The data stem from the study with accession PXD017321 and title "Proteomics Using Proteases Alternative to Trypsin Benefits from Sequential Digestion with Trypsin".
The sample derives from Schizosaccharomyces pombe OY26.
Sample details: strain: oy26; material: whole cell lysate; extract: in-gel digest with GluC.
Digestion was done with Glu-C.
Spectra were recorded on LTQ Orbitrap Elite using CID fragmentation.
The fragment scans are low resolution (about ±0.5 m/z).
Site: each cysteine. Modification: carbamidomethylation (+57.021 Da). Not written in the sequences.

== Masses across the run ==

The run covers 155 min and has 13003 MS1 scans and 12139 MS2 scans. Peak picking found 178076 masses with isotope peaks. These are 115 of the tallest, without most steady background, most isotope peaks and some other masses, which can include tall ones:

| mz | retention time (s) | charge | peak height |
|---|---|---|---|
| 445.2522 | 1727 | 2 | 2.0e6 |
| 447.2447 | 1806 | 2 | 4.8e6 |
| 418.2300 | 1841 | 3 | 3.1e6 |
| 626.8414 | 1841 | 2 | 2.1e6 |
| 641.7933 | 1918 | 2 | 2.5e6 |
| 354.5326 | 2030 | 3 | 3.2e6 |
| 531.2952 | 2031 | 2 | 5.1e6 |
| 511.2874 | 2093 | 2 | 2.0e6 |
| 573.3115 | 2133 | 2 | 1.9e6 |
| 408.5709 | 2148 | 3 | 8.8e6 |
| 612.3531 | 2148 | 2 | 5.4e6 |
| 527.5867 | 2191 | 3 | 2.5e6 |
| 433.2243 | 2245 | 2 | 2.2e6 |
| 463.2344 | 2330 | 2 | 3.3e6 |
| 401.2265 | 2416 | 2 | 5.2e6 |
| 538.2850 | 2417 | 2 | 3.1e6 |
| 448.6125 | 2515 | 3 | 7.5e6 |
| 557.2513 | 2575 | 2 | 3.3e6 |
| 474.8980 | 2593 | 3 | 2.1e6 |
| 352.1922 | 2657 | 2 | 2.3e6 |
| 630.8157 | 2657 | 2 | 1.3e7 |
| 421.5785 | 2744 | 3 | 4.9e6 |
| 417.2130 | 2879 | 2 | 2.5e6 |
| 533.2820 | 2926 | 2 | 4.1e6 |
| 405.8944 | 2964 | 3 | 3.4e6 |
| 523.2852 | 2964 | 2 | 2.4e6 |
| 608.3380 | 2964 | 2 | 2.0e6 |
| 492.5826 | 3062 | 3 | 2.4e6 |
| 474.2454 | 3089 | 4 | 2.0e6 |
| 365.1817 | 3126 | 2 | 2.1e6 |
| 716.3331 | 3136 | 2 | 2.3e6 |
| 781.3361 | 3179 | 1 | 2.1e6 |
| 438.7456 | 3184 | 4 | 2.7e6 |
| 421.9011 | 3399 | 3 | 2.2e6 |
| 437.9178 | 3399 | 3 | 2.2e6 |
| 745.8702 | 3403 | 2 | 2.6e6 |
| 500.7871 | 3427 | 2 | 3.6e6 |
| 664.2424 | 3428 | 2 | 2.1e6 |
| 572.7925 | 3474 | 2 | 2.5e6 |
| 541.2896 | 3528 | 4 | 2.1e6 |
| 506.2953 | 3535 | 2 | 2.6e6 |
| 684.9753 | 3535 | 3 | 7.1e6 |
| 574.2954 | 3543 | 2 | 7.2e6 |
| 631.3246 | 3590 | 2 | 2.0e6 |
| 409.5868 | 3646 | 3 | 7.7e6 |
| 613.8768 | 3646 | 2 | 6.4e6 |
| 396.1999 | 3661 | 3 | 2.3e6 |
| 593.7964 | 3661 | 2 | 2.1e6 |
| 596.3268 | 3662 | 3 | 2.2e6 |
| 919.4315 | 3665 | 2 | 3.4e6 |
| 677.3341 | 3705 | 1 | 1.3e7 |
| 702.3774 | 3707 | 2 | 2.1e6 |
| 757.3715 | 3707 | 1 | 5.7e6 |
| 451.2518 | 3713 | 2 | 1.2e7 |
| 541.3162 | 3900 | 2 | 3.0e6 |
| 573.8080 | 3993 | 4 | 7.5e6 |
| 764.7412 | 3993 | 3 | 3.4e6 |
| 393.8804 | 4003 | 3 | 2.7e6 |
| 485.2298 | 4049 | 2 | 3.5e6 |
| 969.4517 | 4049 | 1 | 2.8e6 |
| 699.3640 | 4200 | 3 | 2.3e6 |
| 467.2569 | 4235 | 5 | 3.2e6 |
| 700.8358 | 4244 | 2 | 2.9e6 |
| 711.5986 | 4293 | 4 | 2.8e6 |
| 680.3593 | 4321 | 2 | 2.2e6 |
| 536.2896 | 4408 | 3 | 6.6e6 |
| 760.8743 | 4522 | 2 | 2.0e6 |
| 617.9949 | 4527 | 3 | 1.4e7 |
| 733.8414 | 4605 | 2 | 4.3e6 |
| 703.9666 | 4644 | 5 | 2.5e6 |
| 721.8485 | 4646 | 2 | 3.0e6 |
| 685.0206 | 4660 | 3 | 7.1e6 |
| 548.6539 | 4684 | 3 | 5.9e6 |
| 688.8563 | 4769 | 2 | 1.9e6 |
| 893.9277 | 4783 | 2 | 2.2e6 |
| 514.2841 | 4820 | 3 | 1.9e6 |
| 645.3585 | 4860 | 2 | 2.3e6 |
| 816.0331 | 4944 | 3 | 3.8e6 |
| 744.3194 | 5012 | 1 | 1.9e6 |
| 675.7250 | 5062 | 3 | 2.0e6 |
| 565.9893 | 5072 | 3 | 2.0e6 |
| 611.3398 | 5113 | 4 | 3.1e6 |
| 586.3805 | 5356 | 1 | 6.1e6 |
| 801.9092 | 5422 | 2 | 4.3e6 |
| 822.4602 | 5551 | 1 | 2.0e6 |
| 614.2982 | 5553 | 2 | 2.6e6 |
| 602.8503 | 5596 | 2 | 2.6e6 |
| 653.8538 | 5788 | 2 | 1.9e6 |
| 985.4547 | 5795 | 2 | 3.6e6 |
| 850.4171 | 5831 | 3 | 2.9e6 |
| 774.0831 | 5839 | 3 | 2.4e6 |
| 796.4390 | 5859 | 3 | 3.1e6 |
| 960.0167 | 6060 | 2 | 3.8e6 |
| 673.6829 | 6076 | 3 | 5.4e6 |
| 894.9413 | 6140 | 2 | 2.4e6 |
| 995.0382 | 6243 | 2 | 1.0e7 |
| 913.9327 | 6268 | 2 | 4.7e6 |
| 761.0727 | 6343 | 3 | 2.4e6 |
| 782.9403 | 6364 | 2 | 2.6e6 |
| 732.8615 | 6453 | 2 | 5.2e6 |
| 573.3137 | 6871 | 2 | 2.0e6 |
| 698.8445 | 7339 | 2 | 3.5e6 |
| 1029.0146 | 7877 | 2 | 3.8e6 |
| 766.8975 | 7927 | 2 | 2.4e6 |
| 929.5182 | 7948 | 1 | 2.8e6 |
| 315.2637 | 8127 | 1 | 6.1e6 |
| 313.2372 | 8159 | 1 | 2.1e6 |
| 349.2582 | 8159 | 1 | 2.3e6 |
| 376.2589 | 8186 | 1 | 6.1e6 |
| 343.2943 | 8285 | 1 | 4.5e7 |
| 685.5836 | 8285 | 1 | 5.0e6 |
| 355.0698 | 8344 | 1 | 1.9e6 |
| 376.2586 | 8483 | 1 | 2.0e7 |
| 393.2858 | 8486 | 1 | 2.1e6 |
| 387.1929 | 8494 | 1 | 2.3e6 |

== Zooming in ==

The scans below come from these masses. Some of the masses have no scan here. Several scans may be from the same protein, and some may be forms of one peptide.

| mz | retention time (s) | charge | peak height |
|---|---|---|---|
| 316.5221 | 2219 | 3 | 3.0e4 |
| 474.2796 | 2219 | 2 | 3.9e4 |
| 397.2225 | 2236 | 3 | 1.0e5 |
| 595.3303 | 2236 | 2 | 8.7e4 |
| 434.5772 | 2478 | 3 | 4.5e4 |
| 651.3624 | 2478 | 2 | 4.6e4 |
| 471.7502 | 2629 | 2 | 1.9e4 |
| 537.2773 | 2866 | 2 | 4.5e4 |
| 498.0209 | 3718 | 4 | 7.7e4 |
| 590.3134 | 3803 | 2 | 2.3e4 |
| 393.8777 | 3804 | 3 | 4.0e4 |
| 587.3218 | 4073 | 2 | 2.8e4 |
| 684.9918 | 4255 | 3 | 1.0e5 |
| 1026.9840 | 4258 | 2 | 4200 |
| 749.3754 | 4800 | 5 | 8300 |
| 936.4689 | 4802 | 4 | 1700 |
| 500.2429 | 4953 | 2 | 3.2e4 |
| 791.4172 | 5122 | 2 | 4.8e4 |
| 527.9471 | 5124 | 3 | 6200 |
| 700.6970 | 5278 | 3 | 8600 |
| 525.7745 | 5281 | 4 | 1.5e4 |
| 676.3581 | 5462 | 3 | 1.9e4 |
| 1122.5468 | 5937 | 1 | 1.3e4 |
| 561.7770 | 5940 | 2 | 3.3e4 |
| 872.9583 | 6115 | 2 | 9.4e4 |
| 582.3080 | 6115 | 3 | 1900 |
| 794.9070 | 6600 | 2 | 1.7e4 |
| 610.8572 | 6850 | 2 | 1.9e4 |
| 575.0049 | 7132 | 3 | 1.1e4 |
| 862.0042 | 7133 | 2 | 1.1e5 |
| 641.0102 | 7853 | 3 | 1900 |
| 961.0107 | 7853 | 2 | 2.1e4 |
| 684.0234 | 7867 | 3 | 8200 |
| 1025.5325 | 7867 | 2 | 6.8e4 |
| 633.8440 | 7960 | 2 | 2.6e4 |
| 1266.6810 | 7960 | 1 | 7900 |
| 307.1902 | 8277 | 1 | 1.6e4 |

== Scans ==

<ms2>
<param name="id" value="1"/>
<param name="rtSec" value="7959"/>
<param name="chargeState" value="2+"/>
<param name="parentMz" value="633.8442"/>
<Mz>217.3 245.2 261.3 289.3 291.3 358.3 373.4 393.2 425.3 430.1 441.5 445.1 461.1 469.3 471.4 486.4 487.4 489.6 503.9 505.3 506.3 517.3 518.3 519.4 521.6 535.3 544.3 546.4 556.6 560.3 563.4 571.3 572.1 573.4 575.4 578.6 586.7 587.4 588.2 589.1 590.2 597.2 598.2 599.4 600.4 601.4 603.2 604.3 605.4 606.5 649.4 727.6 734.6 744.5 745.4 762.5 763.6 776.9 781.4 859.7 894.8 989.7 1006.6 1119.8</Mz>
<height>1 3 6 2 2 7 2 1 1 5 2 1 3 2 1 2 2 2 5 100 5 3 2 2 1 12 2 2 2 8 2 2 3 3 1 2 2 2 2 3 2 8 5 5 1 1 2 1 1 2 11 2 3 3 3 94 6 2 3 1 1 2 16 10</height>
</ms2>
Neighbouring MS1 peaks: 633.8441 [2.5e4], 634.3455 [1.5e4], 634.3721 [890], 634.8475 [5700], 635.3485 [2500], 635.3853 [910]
What each peak is: 261.3 = y2; 505.3 = y4; 781.4 = y6; 486.4 = b4; 649.4 = b5; 762.5 = b6; 1006.6 = b8; 1119.8 = b9; 469.3 = b4-NH3; 744.5 = b6-H2O; 506.3 = y4 isotope; 763.6 = b6 isotope
Suggested sequence: QLMIYIPFLE 99%
From: Thioredoxin-like protein 1 (txl1, Q9USR1)

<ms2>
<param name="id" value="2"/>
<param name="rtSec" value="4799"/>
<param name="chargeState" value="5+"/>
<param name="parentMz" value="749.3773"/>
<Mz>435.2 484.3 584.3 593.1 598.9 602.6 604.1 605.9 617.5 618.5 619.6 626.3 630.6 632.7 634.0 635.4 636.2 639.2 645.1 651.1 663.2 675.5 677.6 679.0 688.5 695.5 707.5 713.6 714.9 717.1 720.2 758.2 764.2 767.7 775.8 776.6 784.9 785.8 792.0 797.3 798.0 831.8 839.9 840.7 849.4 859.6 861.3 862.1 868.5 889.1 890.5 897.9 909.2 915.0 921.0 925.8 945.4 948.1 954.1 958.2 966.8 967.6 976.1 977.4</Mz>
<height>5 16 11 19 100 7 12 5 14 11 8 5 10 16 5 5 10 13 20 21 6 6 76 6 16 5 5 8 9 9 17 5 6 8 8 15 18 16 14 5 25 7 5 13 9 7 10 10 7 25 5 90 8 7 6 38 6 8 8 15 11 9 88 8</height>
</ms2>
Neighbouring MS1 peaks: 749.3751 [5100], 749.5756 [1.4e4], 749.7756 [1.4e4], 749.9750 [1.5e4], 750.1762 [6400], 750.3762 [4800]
What each peak is: 868.5 = y8; 484.3 = y9++; 677.6 = y13++; 897.9 = y17++; 598.9 = y17+++; 948.1 = y18++; 584.3 = b6; 859.6 = b8
Suggested sequence: [+42.0106]-SKGPGDFKKSWNGFAAQTPQNTPSSDVHLSKAALE 90%
From: Putative nucleosome assembly protein C2D10.11C (SPBC2D10.11c, P78920)

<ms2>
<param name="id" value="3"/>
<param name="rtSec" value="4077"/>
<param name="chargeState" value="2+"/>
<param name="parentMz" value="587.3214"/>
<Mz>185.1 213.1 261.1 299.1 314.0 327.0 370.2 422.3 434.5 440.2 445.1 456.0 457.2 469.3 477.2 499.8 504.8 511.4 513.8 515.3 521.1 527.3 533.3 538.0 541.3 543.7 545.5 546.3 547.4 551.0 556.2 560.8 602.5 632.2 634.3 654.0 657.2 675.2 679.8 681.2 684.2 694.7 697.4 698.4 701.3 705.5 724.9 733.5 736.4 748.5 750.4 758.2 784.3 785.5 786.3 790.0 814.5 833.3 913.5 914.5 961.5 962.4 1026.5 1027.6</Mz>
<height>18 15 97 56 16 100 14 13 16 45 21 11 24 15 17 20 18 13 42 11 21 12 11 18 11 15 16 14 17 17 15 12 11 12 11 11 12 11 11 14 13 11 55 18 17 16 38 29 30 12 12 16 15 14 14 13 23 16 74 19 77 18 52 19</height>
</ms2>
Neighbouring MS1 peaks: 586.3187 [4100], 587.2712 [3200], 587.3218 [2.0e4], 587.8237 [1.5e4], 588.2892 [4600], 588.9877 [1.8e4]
What each peak is: 261.1 = y2; 477.2 = y4; 833.3 = y7; 961.5 = y8; 213.1 = b2; 469.3 = b4; 697.4 = b6; 784.3 = b7; 913.5 = b8; 1026.5 = b9; 513.8 = b9++; 185.1 = a2; 698.4 = b6 isotope; 914.5 = b8 isotope; 962.4 = y8 isotope; 1027.6 = b9 isotope
Suggested sequence: VIKQLDSELE 99%
From: Probable prefoldin subunit 5 (bob1, O94307)

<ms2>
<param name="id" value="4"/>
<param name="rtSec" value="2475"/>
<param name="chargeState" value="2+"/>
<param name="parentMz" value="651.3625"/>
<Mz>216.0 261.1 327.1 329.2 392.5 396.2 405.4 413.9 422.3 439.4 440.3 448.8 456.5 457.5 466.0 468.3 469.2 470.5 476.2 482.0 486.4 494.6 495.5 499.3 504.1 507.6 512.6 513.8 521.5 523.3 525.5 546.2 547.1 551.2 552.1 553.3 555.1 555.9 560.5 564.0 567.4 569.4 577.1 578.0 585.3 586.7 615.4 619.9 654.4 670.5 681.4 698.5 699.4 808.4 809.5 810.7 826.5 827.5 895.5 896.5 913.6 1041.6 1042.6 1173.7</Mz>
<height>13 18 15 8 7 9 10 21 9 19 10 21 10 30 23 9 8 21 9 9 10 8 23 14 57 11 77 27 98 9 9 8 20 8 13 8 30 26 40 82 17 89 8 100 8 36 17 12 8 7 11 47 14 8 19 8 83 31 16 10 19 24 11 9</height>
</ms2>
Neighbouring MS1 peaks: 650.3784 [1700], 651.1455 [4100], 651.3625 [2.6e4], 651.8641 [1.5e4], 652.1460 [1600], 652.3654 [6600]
What each peak is: 261.1 = y2; 476.2 = y4; 552.1 = y9++; 1173.7 = y10; 585.3 = b5; 698.5 = b6; 826.5 = b7; 913.6 = b8; 1041.6 = b9; 521.5 = b9++; 578.0 = b10++; 567.4 = b5-H2O; 681.4 = b6-NH3; 808.4 = b7-H2O; 809.5 = b7-NH3; 895.5 = b8-H2O; 456.5 = a4; 670.5 = a6; 699.4 = b6 isotope; 810.7 = b7-NH3 isotope; 827.5 = b7 isotope; 1042.6 = b9 isotope
Suggested sequence: KARQTLQSQLE 98%
From: Putative nucleosome assembly protein C2D10.11C (SPBC2D10.11c, P78920)

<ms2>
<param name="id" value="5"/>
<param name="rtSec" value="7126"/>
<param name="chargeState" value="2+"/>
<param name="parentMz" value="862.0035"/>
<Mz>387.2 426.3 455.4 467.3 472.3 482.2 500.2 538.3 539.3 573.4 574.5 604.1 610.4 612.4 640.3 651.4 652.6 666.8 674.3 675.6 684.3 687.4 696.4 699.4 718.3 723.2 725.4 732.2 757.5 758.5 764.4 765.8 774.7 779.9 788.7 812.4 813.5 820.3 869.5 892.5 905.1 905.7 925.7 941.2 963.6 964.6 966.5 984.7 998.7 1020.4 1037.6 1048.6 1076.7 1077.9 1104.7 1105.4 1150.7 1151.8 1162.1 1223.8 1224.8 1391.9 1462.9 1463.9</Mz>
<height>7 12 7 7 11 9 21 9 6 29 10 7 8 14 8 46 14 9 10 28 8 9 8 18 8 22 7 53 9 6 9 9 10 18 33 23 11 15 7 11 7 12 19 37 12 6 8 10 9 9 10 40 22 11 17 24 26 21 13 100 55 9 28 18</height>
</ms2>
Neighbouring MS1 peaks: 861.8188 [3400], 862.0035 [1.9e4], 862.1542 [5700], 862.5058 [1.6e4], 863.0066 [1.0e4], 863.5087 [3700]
What each peak is: 573.4 = y5; 757.5 = y7; 998.7 = y9; 1223.8 = y11; 612.4 = y11++; 387.2 = b4; 500.2 = b5; 725.4 = b7; 966.5 = b9; 1037.6 = b10; 1150.7 = b11; 1391.9 = b13; 696.4 = b13++; 1462.9 = b14; 732.2 = b14++; 788.7 = b15++; 482.2 = b5-H2O; 472.3 = a5; 574.5 = y5 isotope; 1151.8 = b11 isotope; 1224.8 = y11 isotope; 1463.9 = b14 isotope
Suggested sequence: ASDLLPQIQAIKLAIE 99%
From: 13 kDa ribonucleoprotein-associated protein (snu13, O74690)

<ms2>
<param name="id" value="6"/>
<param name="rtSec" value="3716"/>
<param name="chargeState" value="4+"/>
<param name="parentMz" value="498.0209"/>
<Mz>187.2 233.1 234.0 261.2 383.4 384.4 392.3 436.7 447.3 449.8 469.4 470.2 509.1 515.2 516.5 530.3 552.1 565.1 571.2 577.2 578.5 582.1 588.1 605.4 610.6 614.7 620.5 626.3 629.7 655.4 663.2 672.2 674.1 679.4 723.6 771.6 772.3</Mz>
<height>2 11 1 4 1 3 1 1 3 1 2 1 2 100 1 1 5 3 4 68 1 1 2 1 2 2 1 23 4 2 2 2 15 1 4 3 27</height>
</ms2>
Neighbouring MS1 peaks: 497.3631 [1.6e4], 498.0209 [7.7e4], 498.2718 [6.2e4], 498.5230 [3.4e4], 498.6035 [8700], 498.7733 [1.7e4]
What each peak is: 674.1 = y13++; 723.6 = y14++; 515.2 = y15+++; 577.2 = y17+++; 261.2 = b2; 447.3 = b4; 233.1 = a2; 626.3 = y18+++ or b6-NH3; 772.3 = y15++ or b15++
Suggested sequence: LFGEPVGDSSKGKLQKVEA 99%
From: Thioredoxin-like protein 1 (txl1, Q9USR1)

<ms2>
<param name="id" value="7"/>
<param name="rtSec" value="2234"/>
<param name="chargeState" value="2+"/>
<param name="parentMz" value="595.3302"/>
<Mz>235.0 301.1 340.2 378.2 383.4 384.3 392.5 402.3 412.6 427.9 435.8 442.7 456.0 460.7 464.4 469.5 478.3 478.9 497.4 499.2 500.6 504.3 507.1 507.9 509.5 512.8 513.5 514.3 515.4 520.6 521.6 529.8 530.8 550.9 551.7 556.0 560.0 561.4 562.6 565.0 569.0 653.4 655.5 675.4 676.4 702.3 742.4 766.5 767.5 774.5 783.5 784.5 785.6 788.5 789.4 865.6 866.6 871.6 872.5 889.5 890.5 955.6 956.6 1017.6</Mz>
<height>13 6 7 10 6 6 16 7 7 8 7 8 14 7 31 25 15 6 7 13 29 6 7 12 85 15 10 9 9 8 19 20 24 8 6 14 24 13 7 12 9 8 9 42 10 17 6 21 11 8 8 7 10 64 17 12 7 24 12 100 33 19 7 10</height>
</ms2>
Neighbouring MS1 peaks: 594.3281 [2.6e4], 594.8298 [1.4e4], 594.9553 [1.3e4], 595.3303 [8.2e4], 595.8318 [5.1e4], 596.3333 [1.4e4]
What each peak is: 235.0 = y2; 561.4 = y5; 675.4 = y6; 788.5 = y7; 889.5 = y8; 1017.6 = y9; 509.5 = y9++; 560.0 = y10++; 301.1 = b3; 402.3 = b4; 785.6 = b7; 955.6 = b9; 384.3 = b4-H2O; 497.4 = b5-H2O; 676.4 = y6 isotope; 789.4 = y7 isotope; 890.5 = y8 isotope; 956.6 = b9 isotope
Suggested sequence: ATKTLNRGISE 99%
From: 13 kDa ribonucleoprotein-associated protein (snu13, O74690)

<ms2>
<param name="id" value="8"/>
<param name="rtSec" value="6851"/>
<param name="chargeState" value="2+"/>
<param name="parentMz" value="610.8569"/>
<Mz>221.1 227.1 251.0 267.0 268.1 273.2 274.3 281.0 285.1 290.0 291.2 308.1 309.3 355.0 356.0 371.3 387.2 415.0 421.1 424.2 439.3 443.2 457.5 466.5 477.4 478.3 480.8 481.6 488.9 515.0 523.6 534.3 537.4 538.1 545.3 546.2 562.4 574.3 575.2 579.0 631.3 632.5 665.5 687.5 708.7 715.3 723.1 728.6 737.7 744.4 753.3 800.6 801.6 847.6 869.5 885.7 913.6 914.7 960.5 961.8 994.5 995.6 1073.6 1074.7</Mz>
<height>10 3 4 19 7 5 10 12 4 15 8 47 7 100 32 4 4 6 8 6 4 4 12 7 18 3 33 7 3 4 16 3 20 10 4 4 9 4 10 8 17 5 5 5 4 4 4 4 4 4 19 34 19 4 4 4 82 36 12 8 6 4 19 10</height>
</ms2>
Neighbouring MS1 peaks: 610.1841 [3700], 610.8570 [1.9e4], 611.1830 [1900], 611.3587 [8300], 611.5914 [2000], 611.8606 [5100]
What each peak is: 308.1 = y2; 421.1 = y3; 534.3 = y4; 631.3 = y5; 744.4 = y6; 994.5 = y8; 227.1 = b2; 477.4 = b4; 687.5 = b6; 800.6 = b7; 913.6 = b8; 457.5 = b8++; 1073.6 = b9; 537.4 = b9++; 290.0 = y2-H2O; 562.4 = a5; 885.7 = a8; 478.3 = b4 isotope; 632.5 = y5 isotope; 801.6 = b7 isotope; 914.7 = b8 isotope; 995.6 = y8 isotope; 1074.7 = b9 isotope
Suggested sequence: ILLHLPLLCE 99%
From: 13 kDa ribonucleoprotein-associated protein (snu13, O74690)

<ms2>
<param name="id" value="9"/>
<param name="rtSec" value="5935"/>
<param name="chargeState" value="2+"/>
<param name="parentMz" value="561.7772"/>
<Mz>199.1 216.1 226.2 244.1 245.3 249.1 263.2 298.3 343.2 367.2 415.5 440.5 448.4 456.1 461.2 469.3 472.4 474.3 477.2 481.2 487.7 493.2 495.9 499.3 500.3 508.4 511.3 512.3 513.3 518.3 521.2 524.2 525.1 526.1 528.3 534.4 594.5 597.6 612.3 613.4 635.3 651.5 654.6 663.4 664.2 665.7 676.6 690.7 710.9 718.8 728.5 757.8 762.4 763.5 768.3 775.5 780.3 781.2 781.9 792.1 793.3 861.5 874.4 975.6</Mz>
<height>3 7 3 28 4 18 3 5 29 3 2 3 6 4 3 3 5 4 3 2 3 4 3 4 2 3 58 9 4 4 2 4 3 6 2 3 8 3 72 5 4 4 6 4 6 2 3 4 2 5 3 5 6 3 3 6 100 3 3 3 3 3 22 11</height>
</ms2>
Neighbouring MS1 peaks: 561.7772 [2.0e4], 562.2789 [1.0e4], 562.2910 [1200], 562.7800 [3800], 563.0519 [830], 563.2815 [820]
What each peak is: 249.1 = y2; 612.3 = y5; 780.3 = y7; 244.1 = b2; 343.2 = b3; 775.5 = b7; 874.4 = b8; 975.6 = b9; 762.4 = y7-H2O; 861.5 = y8-H2O; 216.1 = a2; 511.3 = y4 or b5; 613.4 = y5 isotope; 763.5 = y7-H2O isotope; 781.2 = y7 isotope
Suggested sequence: GWVPATYVTE 99%
From: Myosin-1 (myo1, Q9Y7Z8)

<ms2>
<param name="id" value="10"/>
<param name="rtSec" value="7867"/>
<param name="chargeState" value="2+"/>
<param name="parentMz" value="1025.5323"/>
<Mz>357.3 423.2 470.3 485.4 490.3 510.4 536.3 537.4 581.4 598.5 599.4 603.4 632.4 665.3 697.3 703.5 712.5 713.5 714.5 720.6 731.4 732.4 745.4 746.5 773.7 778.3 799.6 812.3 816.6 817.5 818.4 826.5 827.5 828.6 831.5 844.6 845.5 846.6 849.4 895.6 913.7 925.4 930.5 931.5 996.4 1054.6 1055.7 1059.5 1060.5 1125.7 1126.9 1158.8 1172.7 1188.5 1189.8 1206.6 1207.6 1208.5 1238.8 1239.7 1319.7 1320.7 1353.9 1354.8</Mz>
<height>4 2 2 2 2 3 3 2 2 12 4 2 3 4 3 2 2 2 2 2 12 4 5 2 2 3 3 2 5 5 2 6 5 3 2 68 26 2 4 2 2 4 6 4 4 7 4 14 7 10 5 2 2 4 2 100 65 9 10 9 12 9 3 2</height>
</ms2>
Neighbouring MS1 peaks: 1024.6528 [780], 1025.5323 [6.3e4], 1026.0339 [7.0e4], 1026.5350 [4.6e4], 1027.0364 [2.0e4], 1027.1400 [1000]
What each peak is: 697.3 = y5; 812.3 = y6; 925.4 = y7; 996.4 = y8; 1206.6 = y10; 1319.7 = y11; 490.3 = b4; 731.4 = b6; 844.6 = b7; 1054.6 = b9; 1125.7 = b10; 1238.8 = b11; 1353.9 = b12; 1188.5 = y10-H2O; 357.3 = b3-H2O; 714.5 = b6-NH3; 826.5 = b7-H2O; 816.6 = a7; 732.4 = b6 isotope; 845.5 = b7 isotope; 1055.7 = b9 isotope; 1207.6 = y10 isotope; 1239.7 = b11 isotope; 1320.7 = y11 isotope; 1354.8 = b12 isotope
Suggested sequence: VFKDQIIPLAIDCFLEE 99%
From: Putative nucleosome assembly protein C2D10.11C (SPBC2D10.11c, P78920)

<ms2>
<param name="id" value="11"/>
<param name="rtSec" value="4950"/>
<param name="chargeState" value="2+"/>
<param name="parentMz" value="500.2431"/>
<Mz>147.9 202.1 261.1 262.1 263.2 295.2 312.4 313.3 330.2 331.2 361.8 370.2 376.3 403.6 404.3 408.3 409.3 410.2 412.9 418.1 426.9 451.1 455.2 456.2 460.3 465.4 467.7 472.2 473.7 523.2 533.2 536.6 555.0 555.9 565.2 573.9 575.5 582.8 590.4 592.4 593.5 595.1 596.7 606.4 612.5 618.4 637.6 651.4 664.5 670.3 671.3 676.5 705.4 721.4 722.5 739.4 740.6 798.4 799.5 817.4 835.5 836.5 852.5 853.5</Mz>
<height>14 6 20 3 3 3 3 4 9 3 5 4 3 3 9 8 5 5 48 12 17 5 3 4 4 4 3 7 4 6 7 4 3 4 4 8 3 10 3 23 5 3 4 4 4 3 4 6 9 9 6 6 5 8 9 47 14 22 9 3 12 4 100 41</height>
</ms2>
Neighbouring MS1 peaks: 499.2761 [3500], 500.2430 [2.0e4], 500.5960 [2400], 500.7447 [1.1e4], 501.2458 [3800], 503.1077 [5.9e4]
What each peak is: 147.9 = y1; 261.1 = y2; 408.3 = y3; 523.2 = y4; 670.3 = y5; 798.4 = y6; 202.1 = b2; 330.2 = b3; 592.4 = b5; 739.4 = b6; 852.5 = b7; 426.9 = b7++; 313.3 = b3-NH3; 460.3 = b4-NH3; 721.4 = b6-H2O; 835.5 = b7-NH3; 593.5 = b5 isotope; 740.6 = b6 isotope; 799.5 = y6 isotope; 836.5 = b7-NH3 isotope; 853.5 = b7 isotope
Suggested sequence: SNKFDFLE 99%
From: ATP synthase subunit H, mitochondrial (atp14, O59673)

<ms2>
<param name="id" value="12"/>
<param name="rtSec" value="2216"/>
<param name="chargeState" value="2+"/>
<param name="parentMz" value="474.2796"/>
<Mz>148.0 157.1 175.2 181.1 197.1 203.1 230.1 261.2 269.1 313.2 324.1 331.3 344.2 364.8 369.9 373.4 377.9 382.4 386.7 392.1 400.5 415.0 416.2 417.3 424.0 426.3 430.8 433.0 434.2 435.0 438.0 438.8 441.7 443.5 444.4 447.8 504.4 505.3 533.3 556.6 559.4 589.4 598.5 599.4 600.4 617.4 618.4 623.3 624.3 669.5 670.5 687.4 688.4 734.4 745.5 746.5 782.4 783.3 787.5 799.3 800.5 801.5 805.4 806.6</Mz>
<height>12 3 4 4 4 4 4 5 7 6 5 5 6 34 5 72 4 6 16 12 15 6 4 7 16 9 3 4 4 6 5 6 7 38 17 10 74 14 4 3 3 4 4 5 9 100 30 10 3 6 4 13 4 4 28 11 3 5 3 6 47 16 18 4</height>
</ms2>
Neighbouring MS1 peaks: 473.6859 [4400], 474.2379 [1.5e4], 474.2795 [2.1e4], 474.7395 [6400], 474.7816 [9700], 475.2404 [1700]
What each peak is: 148.0 = y1; 261.2 = y2; 417.3 = y3; 504.4 = y4; 617.4 = y5; 745.5 = y6; 373.4 = y6++; 424.0 = y7++; 203.1 = b2; 331.3 = b3; 687.4 = b6; 800.5 = b7; 599.4 = y5-H2O; 600.4 = y5-NH3; 313.2 = b3-H2O; 426.3 = b4-H2O; 669.5 = b6-H2O; 782.4 = b7-H2O; 175.2 = a2; 505.3 = y4 isotope; 618.4 = y5 isotope; 688.4 = b6 isotope; 746.5 = y6 isotope; 801.5 = b7 isotope
Suggested sequence: TTKISRLE 99%
From: Thioredoxin-like protein 1 (txl1, Q9USR1)

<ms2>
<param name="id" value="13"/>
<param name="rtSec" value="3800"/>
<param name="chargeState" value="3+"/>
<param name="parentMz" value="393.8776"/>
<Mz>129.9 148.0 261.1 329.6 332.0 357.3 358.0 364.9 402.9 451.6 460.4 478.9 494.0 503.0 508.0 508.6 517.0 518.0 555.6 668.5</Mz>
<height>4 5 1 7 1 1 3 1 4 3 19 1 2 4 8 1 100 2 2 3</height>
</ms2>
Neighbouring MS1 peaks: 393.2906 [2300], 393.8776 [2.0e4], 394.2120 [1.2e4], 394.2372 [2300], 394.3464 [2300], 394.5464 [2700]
What each peak is: 148.0 = y1; 402.9 = b6++; 460.4 = b7++; 129.9 = y1-H2O; 508.0 = b8-H2O++ or y8-H2O++; 517.0 = y8++ or b8++
Suggested sequence: FRQKMLDLE 90%
From: Putative nucleosome assembly protein C2D10.11C (SPBC2D10.11c, P78920)

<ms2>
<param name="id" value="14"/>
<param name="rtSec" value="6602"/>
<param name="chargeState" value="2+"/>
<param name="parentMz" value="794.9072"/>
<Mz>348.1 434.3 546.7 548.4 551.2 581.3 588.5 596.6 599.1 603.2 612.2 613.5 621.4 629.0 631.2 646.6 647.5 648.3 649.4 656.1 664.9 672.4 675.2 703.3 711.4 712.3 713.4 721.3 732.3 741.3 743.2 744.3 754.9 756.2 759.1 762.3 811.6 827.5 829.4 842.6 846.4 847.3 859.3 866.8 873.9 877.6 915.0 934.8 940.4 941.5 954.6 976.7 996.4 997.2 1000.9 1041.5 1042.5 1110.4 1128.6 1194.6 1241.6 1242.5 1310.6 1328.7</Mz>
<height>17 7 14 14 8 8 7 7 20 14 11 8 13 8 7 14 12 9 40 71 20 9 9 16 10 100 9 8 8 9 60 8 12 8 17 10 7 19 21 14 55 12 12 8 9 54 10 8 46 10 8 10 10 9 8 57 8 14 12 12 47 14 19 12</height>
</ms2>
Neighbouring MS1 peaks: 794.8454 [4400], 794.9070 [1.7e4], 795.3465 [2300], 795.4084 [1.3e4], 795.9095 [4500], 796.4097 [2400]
What each peak is: 348.1 = y3; 548.4 = y5; 649.4 = y6; 762.3 = y7; 877.6 = y8; 976.7 = y9; 588.5 = y11++; 613.5 = b6; 712.3 = b7; 827.5 = b8; 940.4 = b9; 1041.5 = b10; 1128.6 = b11; 1241.6 = b12; 1328.7 = b13; 631.2 = y6-H2O; 1110.4 = b11-H2O; 1310.6 = b13-H2O; 664.9 = b13++ or y13-H2O++; 713.4 = b7 isotope; 941.5 = b9 isotope; 1042.5 = b10 isotope; 1242.5 = b12 isotope
Suggested sequence: [+42.0106]-AEGNKAVDLTSLSLE 99%
From: Probable prefoldin subunit 5 (bob1, O94307)

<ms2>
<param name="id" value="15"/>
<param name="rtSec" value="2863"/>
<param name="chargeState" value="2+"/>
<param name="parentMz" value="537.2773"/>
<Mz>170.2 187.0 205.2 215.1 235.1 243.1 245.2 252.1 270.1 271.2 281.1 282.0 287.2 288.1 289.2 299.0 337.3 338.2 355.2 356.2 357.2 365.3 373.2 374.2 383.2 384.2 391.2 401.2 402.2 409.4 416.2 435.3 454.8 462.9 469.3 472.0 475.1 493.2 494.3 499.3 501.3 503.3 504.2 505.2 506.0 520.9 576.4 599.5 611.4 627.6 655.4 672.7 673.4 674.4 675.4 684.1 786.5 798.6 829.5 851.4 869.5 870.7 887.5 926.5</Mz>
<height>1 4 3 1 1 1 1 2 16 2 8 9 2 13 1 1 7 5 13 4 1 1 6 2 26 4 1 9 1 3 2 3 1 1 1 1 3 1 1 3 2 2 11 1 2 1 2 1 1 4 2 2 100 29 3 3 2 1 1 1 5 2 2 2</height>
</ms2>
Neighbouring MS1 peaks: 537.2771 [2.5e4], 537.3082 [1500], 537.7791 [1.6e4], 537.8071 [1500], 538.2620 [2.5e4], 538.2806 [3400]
What each peak is: 205.2 = y2; 475.1 = y5; 673.4 = y7; 337.3 = y7++; 786.5 = y8; 288.1 = b3; 401.2 = b4; 270.1 = b3-H2O; 383.2 = b4-H2O; 355.2 = b7-H2O++; 373.2 = a4; 402.2 = b4 isotope; 674.4 = y7 isotope
Suggested sequence: GETIPTKAAGE 99%
From: ATP synthase subunit H, mitochondrial (atp14, O59673)

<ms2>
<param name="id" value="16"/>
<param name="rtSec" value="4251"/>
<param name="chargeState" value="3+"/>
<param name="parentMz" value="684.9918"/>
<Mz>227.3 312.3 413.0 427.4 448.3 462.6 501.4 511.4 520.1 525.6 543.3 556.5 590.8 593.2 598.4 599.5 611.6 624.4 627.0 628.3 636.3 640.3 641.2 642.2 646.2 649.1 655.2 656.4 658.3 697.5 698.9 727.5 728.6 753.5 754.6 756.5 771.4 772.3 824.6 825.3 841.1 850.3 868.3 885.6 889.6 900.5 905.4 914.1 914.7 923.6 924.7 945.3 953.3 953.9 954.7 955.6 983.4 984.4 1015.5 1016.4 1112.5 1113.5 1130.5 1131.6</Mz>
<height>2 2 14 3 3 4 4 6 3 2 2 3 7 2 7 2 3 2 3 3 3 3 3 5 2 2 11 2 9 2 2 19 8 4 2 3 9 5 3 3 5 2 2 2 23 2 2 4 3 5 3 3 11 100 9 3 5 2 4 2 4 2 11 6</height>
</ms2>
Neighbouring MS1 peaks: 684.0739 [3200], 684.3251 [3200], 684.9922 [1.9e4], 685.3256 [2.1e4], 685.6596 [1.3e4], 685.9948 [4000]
What each peak is: 543.3 = y4; 658.3 = y5; 771.4 = y6; 900.5 = y7; 1015.5 = y8; 1130.5 = y9; 914.1 = y16++; 227.3 = b2; 598.4 = b6; 727.5 = b7; 413.0 = b8++; 923.6 = b9; 462.6 = b9++; 953.9 = b17++; 640.3 = y5-H2O; 1112.5 = y9-H2O; 655.2 = y11-H2O++; 599.5 = b6 isotope; 772.3 = y6 isotope; 924.7 = b9 isotope; 1016.4 = y8 isotope; 1113.5 = y9-H2O isotope; 1131.6 = y9 isotope
Suggested sequence: IIKGVSEPVDDELDHEEE 99%
From: Putative nucleosome assembly protein C2D10.11C (SPBC2D10.11c, P78920)

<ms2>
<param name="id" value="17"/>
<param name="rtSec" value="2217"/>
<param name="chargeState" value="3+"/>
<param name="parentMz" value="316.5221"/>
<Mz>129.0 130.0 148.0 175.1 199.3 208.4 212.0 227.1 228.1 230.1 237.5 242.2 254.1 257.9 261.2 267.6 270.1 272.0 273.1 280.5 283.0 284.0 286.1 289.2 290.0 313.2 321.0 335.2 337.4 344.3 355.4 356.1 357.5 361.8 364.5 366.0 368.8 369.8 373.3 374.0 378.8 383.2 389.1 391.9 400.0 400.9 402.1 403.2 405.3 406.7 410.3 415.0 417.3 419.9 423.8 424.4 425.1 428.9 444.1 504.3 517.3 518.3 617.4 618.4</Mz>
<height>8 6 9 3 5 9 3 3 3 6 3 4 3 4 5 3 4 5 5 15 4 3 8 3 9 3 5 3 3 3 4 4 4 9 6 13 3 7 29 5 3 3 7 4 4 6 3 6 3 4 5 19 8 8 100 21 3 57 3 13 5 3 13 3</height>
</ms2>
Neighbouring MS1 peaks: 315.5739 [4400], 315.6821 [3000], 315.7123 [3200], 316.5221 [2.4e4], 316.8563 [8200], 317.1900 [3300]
The same neutral mass as scan 12, in a different charge state and at about the same time. Shared peaks include scan 12's y1, y2, y3, y4, y5, y6++ and y7++.
What each peak is: 148.0 = y1; 261.2 = y2; 417.3 = y3; 504.3 = y4; 617.4 = y5; 373.3 = y6++; 423.8 = y7++; 415.0 = y7-H2O++; 618.4 = y5 isotope
Suggested sequence: TTKISRLE 99%
From: Thioredoxin-like protein 1 (txl1, Q9USR1)

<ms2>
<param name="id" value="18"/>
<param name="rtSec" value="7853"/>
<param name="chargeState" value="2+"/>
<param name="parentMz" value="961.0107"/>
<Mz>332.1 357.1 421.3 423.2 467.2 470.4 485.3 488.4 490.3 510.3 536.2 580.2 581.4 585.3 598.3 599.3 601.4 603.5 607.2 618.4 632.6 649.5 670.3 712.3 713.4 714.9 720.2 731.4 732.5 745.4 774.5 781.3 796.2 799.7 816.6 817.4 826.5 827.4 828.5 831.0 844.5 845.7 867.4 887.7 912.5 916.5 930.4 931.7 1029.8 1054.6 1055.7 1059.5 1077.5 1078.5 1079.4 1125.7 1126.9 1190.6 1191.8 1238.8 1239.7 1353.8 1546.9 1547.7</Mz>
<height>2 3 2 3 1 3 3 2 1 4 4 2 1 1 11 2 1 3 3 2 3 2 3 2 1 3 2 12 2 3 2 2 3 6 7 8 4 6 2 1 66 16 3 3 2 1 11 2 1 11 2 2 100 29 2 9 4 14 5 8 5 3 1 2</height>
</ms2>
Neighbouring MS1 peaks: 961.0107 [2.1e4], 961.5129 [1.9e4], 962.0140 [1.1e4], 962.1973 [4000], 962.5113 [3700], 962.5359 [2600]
Compared with scan 10, the neutral mass is about 129.04 Da lighter. Recurring here: that scan's b6, b7, b9, b10, b11 and b12. Moved by the same mass: scan 10's y7 to 796.2 (y6 here), y8 to 867.4 (y7 here), y10 to 1077.5 (y9 here), y11 to 1190.6 (y10 here).
What each peak is: 796.2 = y6; 867.4 = y7; 1077.5 = y9; 1190.6 = y10; 731.4 = b6; 844.5 = b7; 1054.6 = b9; 1125.7 = b10; 1238.8 = b11; 1353.8 = b12; 1059.5 = y9-H2O; 357.1 = b3-H2O; 826.5 = b7-H2O; 827.4 = b7-NH3; 816.6 = a7; 732.5 = b6 isotope; 828.5 = b7-NH3 isotope; 845.7 = b7 isotope; 1055.7 = b9 isotope; 1078.5 = y9 isotope; 1126.9 = b10 isotope; 1191.8 = y10 isotope; 1239.7 = b11 isotope
Suggested sequence: VFKDQIIPLAIDCFLE 99%
From: Putative nucleosome assembly protein C2D10.11C (SPBC2D10.11c, P78920)

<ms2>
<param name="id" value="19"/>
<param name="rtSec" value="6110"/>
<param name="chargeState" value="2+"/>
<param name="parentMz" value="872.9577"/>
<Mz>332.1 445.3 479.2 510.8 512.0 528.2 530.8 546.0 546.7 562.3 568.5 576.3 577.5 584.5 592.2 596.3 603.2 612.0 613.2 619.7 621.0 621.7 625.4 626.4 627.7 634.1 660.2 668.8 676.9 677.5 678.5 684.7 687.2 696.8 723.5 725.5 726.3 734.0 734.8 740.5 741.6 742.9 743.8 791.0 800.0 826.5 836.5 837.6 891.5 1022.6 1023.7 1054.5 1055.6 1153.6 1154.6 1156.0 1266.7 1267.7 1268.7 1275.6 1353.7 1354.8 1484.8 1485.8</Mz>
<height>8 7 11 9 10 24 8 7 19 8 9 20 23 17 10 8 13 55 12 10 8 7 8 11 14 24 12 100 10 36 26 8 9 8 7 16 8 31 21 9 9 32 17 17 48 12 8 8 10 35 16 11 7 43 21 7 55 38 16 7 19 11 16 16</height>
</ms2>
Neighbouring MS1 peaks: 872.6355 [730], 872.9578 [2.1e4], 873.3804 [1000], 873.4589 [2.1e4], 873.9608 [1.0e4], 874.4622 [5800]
What each peak is: 479.2 = y4; 592.2 = y5; 891.5 = y8; 1275.6 = y11; 626.4 = b6; 740.5 = b7; 1022.6 = b10; 512.0 = b10++; 1153.6 = b11; 577.5 = b11++; 1266.7 = b12; 634.1 = b12++; 1353.7 = b13; 677.5 = b13++; 1484.8 = b14; 742.9 = b14++; 836.5 = b8-H2O; 837.6 = b8-NH3; 826.5 = a8; 1023.7 = b10 isotope; 1154.6 = b11 isotope; 1267.7 = b12 isotope; 1354.8 = b13 isotope; 1485.8 = b14 isotope
Suggested sequence: VSGLLRNNPAMLSMIE 99%
From: Putative nucleosome assembly protein C2D10.11C (SPBC2D10.11c, P78920)

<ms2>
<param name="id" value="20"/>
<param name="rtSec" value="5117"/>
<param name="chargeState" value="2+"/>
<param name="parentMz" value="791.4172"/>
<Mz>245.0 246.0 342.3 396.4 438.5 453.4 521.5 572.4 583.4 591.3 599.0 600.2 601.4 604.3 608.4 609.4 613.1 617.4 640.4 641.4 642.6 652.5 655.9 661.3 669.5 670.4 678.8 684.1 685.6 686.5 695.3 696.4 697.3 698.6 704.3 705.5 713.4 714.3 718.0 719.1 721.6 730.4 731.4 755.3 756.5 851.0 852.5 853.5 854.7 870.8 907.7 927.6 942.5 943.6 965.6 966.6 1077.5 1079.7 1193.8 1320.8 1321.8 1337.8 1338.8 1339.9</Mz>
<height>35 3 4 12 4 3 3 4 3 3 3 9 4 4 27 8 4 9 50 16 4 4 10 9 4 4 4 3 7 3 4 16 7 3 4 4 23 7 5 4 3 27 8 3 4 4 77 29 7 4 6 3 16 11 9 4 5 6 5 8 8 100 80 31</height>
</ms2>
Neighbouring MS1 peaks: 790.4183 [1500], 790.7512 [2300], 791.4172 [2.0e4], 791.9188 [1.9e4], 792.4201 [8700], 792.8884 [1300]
What each peak is: 245.0 = y2; 640.4 = y6; 852.5 = y8; 965.6 = y9; 1079.7 = y10; 1193.8 = y11; 1321.8 = y12; 661.3 = y12++; 617.4 = b5; 730.4 = b6; 942.5 = b8; 1337.8 = b12; 600.2 = b5-NH3; 713.4 = b6-NH3; 1320.8 = b12-NH3; 601.4 = b5-NH3 isotope; 641.4 = y6 isotope; 714.3 = b6-NH3 isotope; 731.4 = b6 isotope; 853.5 = y8 isotope; 943.6 = b8 isotope; 966.6 = y9 isotope; 1338.8 = b12 isotope
Suggested sequence: IFQNNLPDPKGIPE 99%
From: Putative nucleosome assembly protein C2D10.11C (SPBC2D10.11c, P78920)

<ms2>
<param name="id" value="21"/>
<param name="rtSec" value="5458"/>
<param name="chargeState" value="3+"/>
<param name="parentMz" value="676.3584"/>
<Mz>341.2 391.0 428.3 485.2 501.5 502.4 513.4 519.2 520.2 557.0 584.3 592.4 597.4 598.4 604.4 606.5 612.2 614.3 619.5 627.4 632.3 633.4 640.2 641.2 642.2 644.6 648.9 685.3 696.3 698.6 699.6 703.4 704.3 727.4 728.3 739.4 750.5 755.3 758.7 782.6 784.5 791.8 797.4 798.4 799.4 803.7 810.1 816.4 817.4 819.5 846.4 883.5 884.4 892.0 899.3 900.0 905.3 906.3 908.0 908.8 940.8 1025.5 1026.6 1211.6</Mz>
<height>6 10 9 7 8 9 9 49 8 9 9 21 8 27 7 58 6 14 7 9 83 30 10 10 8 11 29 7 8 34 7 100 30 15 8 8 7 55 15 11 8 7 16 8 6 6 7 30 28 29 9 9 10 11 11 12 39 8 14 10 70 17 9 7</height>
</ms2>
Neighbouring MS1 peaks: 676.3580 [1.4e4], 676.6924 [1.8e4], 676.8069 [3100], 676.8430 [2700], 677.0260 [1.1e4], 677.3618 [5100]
What each peak is: 391.0 = y4; 519.2 = y5; 632.3 = y6; 703.4 = y7; 816.4 = y8; 908.0 = y16++; 341.2 = b3; 598.4 = b5; 1025.5 = b9; 513.4 = b9++; 1211.6 = b10; 606.5 = b10++; 698.6 = b12++; 755.3 = b13++; 819.5 = b14++; 905.3 = b16++; 940.8 = b17++; 627.4 = b17+++; 685.3 = y7-H2O; 597.4 = b10-H2O++; 810.1 = b14-H2O++; 614.3 = y11-H2O++ or y6-H2O; 520.2 = y5 isotope; 633.4 = y6 isotope; 704.3 = y7 isotope; 1026.6 = b9 isotope
Suggested sequence: IVQKEPSGWWLALKN[+0.9840]GAE 90%
From: Myosin-1 (myo1, Q9Y7Z8)

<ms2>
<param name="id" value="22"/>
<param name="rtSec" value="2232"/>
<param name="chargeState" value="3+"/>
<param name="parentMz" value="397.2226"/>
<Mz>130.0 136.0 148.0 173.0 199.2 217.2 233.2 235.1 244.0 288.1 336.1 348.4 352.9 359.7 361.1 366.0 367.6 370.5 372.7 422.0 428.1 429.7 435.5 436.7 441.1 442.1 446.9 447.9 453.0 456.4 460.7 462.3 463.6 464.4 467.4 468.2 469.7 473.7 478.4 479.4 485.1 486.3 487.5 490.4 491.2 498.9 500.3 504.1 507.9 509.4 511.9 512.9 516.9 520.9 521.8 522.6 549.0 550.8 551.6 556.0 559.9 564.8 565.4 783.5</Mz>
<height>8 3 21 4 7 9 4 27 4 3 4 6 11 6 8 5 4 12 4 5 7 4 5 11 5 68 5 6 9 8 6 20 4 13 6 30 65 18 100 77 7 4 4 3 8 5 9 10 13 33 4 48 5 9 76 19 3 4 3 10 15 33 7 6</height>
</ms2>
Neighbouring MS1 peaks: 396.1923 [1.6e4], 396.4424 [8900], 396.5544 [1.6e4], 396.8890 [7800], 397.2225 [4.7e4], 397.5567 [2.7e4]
Same neutral mass as scan 7, in a different charge state and at about the same time. Recurring here: scan 7's y2, y9++ and y10++.
What each peak is: 148.0 = y1; 235.1 = y2; 509.4 = y9++; 559.9 = y10++; 173.0 = b2; 422.0 = b8++; 478.4 = b9++; 521.8 = b10++; 500.3 = y9-H2O++; 512.9 = b10-H2O++
Suggested sequence: ATKTLNRGISE 99%
From: 13 kDa ribonucleoprotein-associated protein (snu13, O74690)

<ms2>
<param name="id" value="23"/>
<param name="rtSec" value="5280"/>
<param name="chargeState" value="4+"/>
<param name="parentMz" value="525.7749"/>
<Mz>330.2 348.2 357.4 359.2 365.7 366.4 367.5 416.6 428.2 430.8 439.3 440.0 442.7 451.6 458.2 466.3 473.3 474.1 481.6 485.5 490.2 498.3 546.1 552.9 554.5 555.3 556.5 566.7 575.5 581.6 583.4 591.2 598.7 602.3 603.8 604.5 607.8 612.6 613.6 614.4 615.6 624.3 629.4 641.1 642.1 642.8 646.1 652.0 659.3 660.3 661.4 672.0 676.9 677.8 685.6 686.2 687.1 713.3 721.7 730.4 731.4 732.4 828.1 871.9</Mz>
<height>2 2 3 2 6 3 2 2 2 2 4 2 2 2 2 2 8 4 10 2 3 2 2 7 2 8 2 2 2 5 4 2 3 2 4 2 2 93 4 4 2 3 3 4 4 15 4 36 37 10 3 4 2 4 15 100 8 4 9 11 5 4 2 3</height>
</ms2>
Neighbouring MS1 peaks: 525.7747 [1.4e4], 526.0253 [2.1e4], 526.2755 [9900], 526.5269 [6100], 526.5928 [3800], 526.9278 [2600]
What each peak is: 359.2 = y3; 659.3 = y6; 730.4 = y7; 612.6 = b10++; 686.2 = b11++; 721.7 = b12++; 481.6 = b12+++; 652.0 = b17+++; 660.3 = y6 isotope; 731.4 = y7 isotope
Suggested sequence: KKDLYLALYDFAGRSPNE 99%
From: Myosin-1 (myo1, Q9Y7Z8)

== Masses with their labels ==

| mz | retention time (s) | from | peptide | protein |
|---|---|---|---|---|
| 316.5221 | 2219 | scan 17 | TTKISRLE | txl1 |
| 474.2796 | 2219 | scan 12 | TTKISRLE | txl1 |
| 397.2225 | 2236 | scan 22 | ATKTLNRGISE | snu13 |
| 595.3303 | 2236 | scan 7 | ATKTLNRGISE | snu13 |
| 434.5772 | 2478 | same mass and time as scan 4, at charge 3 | KARQTLQSQLE | SPBC2D10.11c |
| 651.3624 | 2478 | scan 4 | KARQTLQSQLE | SPBC2D10.11c |
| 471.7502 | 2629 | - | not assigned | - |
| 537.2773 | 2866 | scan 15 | GETIPTKAAGE | atp14 |
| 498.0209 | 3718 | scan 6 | LFGEPVGDSSKGKLQKVEA | txl1 |
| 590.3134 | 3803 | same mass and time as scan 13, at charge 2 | FRQKMLDLE | SPBC2D10.11c |
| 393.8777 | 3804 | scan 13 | FRQKMLDLE | SPBC2D10.11c |
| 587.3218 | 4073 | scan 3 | VIKQLDSELE | bob1 |
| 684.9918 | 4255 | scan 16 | IIKGVSEPVDDELDHEEE | SPBC2D10.11c |
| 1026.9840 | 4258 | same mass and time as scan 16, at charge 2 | IIKGVSEPVDDELDHEEE | SPBC2D10.11c |
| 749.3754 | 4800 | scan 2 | [+42.0106]-SKGPGDFKKSWNGFAAQTPQNTPSSDVHLSKAALE | SPBC2D10.11c |
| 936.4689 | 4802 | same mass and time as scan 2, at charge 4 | [+42.0106]-SKGPGDFKKSWNGFAAQTPQNTPSSDVHLSKAALE | SPBC2D10.11c |
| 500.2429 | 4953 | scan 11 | SNKFDFLE | atp14 |
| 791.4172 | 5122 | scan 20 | IFQNNLPDPKGIPE | SPBC2D10.11c |
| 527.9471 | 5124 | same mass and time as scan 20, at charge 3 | IFQNNLPDPKGIPE | SPBC2D10.11c |
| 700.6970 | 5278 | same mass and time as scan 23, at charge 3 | KKDLYLALYDFAGRSPNE | myo1 |
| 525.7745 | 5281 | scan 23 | KKDLYLALYDFAGRSPNE | myo1 |
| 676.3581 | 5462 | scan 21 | IVQKEPSGWWLALKN[+0.9840]GAE | myo1 |
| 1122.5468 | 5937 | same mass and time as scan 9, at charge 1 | GWVPATYVTE | myo1 |
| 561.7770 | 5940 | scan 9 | GWVPATYVTE | myo1 |
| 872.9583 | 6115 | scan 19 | VSGLLRNNPAMLSMIE | SPBC2D10.11c |
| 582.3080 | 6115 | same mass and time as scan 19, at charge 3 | VSGLLRNNPAMLSMIE | SPBC2D10.11c |
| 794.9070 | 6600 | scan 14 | [+42.0106]-AEGNKAVDLTSLSLE | bob1 |
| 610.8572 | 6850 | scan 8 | ILLHLPLLCE | snu13 |
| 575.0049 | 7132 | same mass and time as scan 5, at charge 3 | ASDLLPQIQAIKLAIE | snu13 |
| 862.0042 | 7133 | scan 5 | ASDLLPQIQAIKLAIE | snu13 |
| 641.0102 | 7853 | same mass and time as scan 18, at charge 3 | VFKDQIIPLAIDCFLE | SPBC2D10.11c |
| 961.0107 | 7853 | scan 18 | VFKDQIIPLAIDCFLE | SPBC2D10.11c |
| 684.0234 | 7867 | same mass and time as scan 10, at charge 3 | VFKDQIIPLAIDCFLEE | SPBC2D10.11c |
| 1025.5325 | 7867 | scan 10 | VFKDQIIPLAIDCFLEE | SPBC2D10.11c |
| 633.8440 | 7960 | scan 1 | QLMIYIPFLE | txl1 |
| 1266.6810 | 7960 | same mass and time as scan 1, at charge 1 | QLMIYIPFLE | txl1 |
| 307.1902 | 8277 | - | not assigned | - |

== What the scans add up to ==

- Scans 1, 6, 12 and 17: 3 peptides of Thioredoxin-like protein 1 (txl1, Q9USR1). These scans cover residues 168-177 and 264-290 of its 290 residues.
- Scans 2, 4, 10, 13, 16, 18, 19 and 20: 8 peptides of Putative nucleosome assembly protein C2D10.11C (SPBC2D10.11c, P78920). These scans cover residues 2-47, 55-70, 112-120, 137-168 and 325-341 of its 379 residues.
- Scans 3 and 14: 2 peptides of Probable prefoldin subunit 5 (bob1, O94307). These scans cover residues 2-16 and 21-30 of its 154 residues.
- Scans 5, 7, 8 and 22: 3 peptides of 13 kDa ribonucleoprotein-associated protein (snu13, O74690). These scans cover residues 39-49, 62-71 and 106-121 of its 125 residues.
- Scans 9, 21 and 23: 3 peptides of Myosin-1 (myo1, Q9Y7Z8). These scans cover residues 1107-1124 and 1135-1162 of its 1217 residues.
- Scans 11 and 15: 2 peptides of ATP synthase subunit H, mitochondrial (atp14, O59673). These scans cover residues 77-95 of its 103 residues.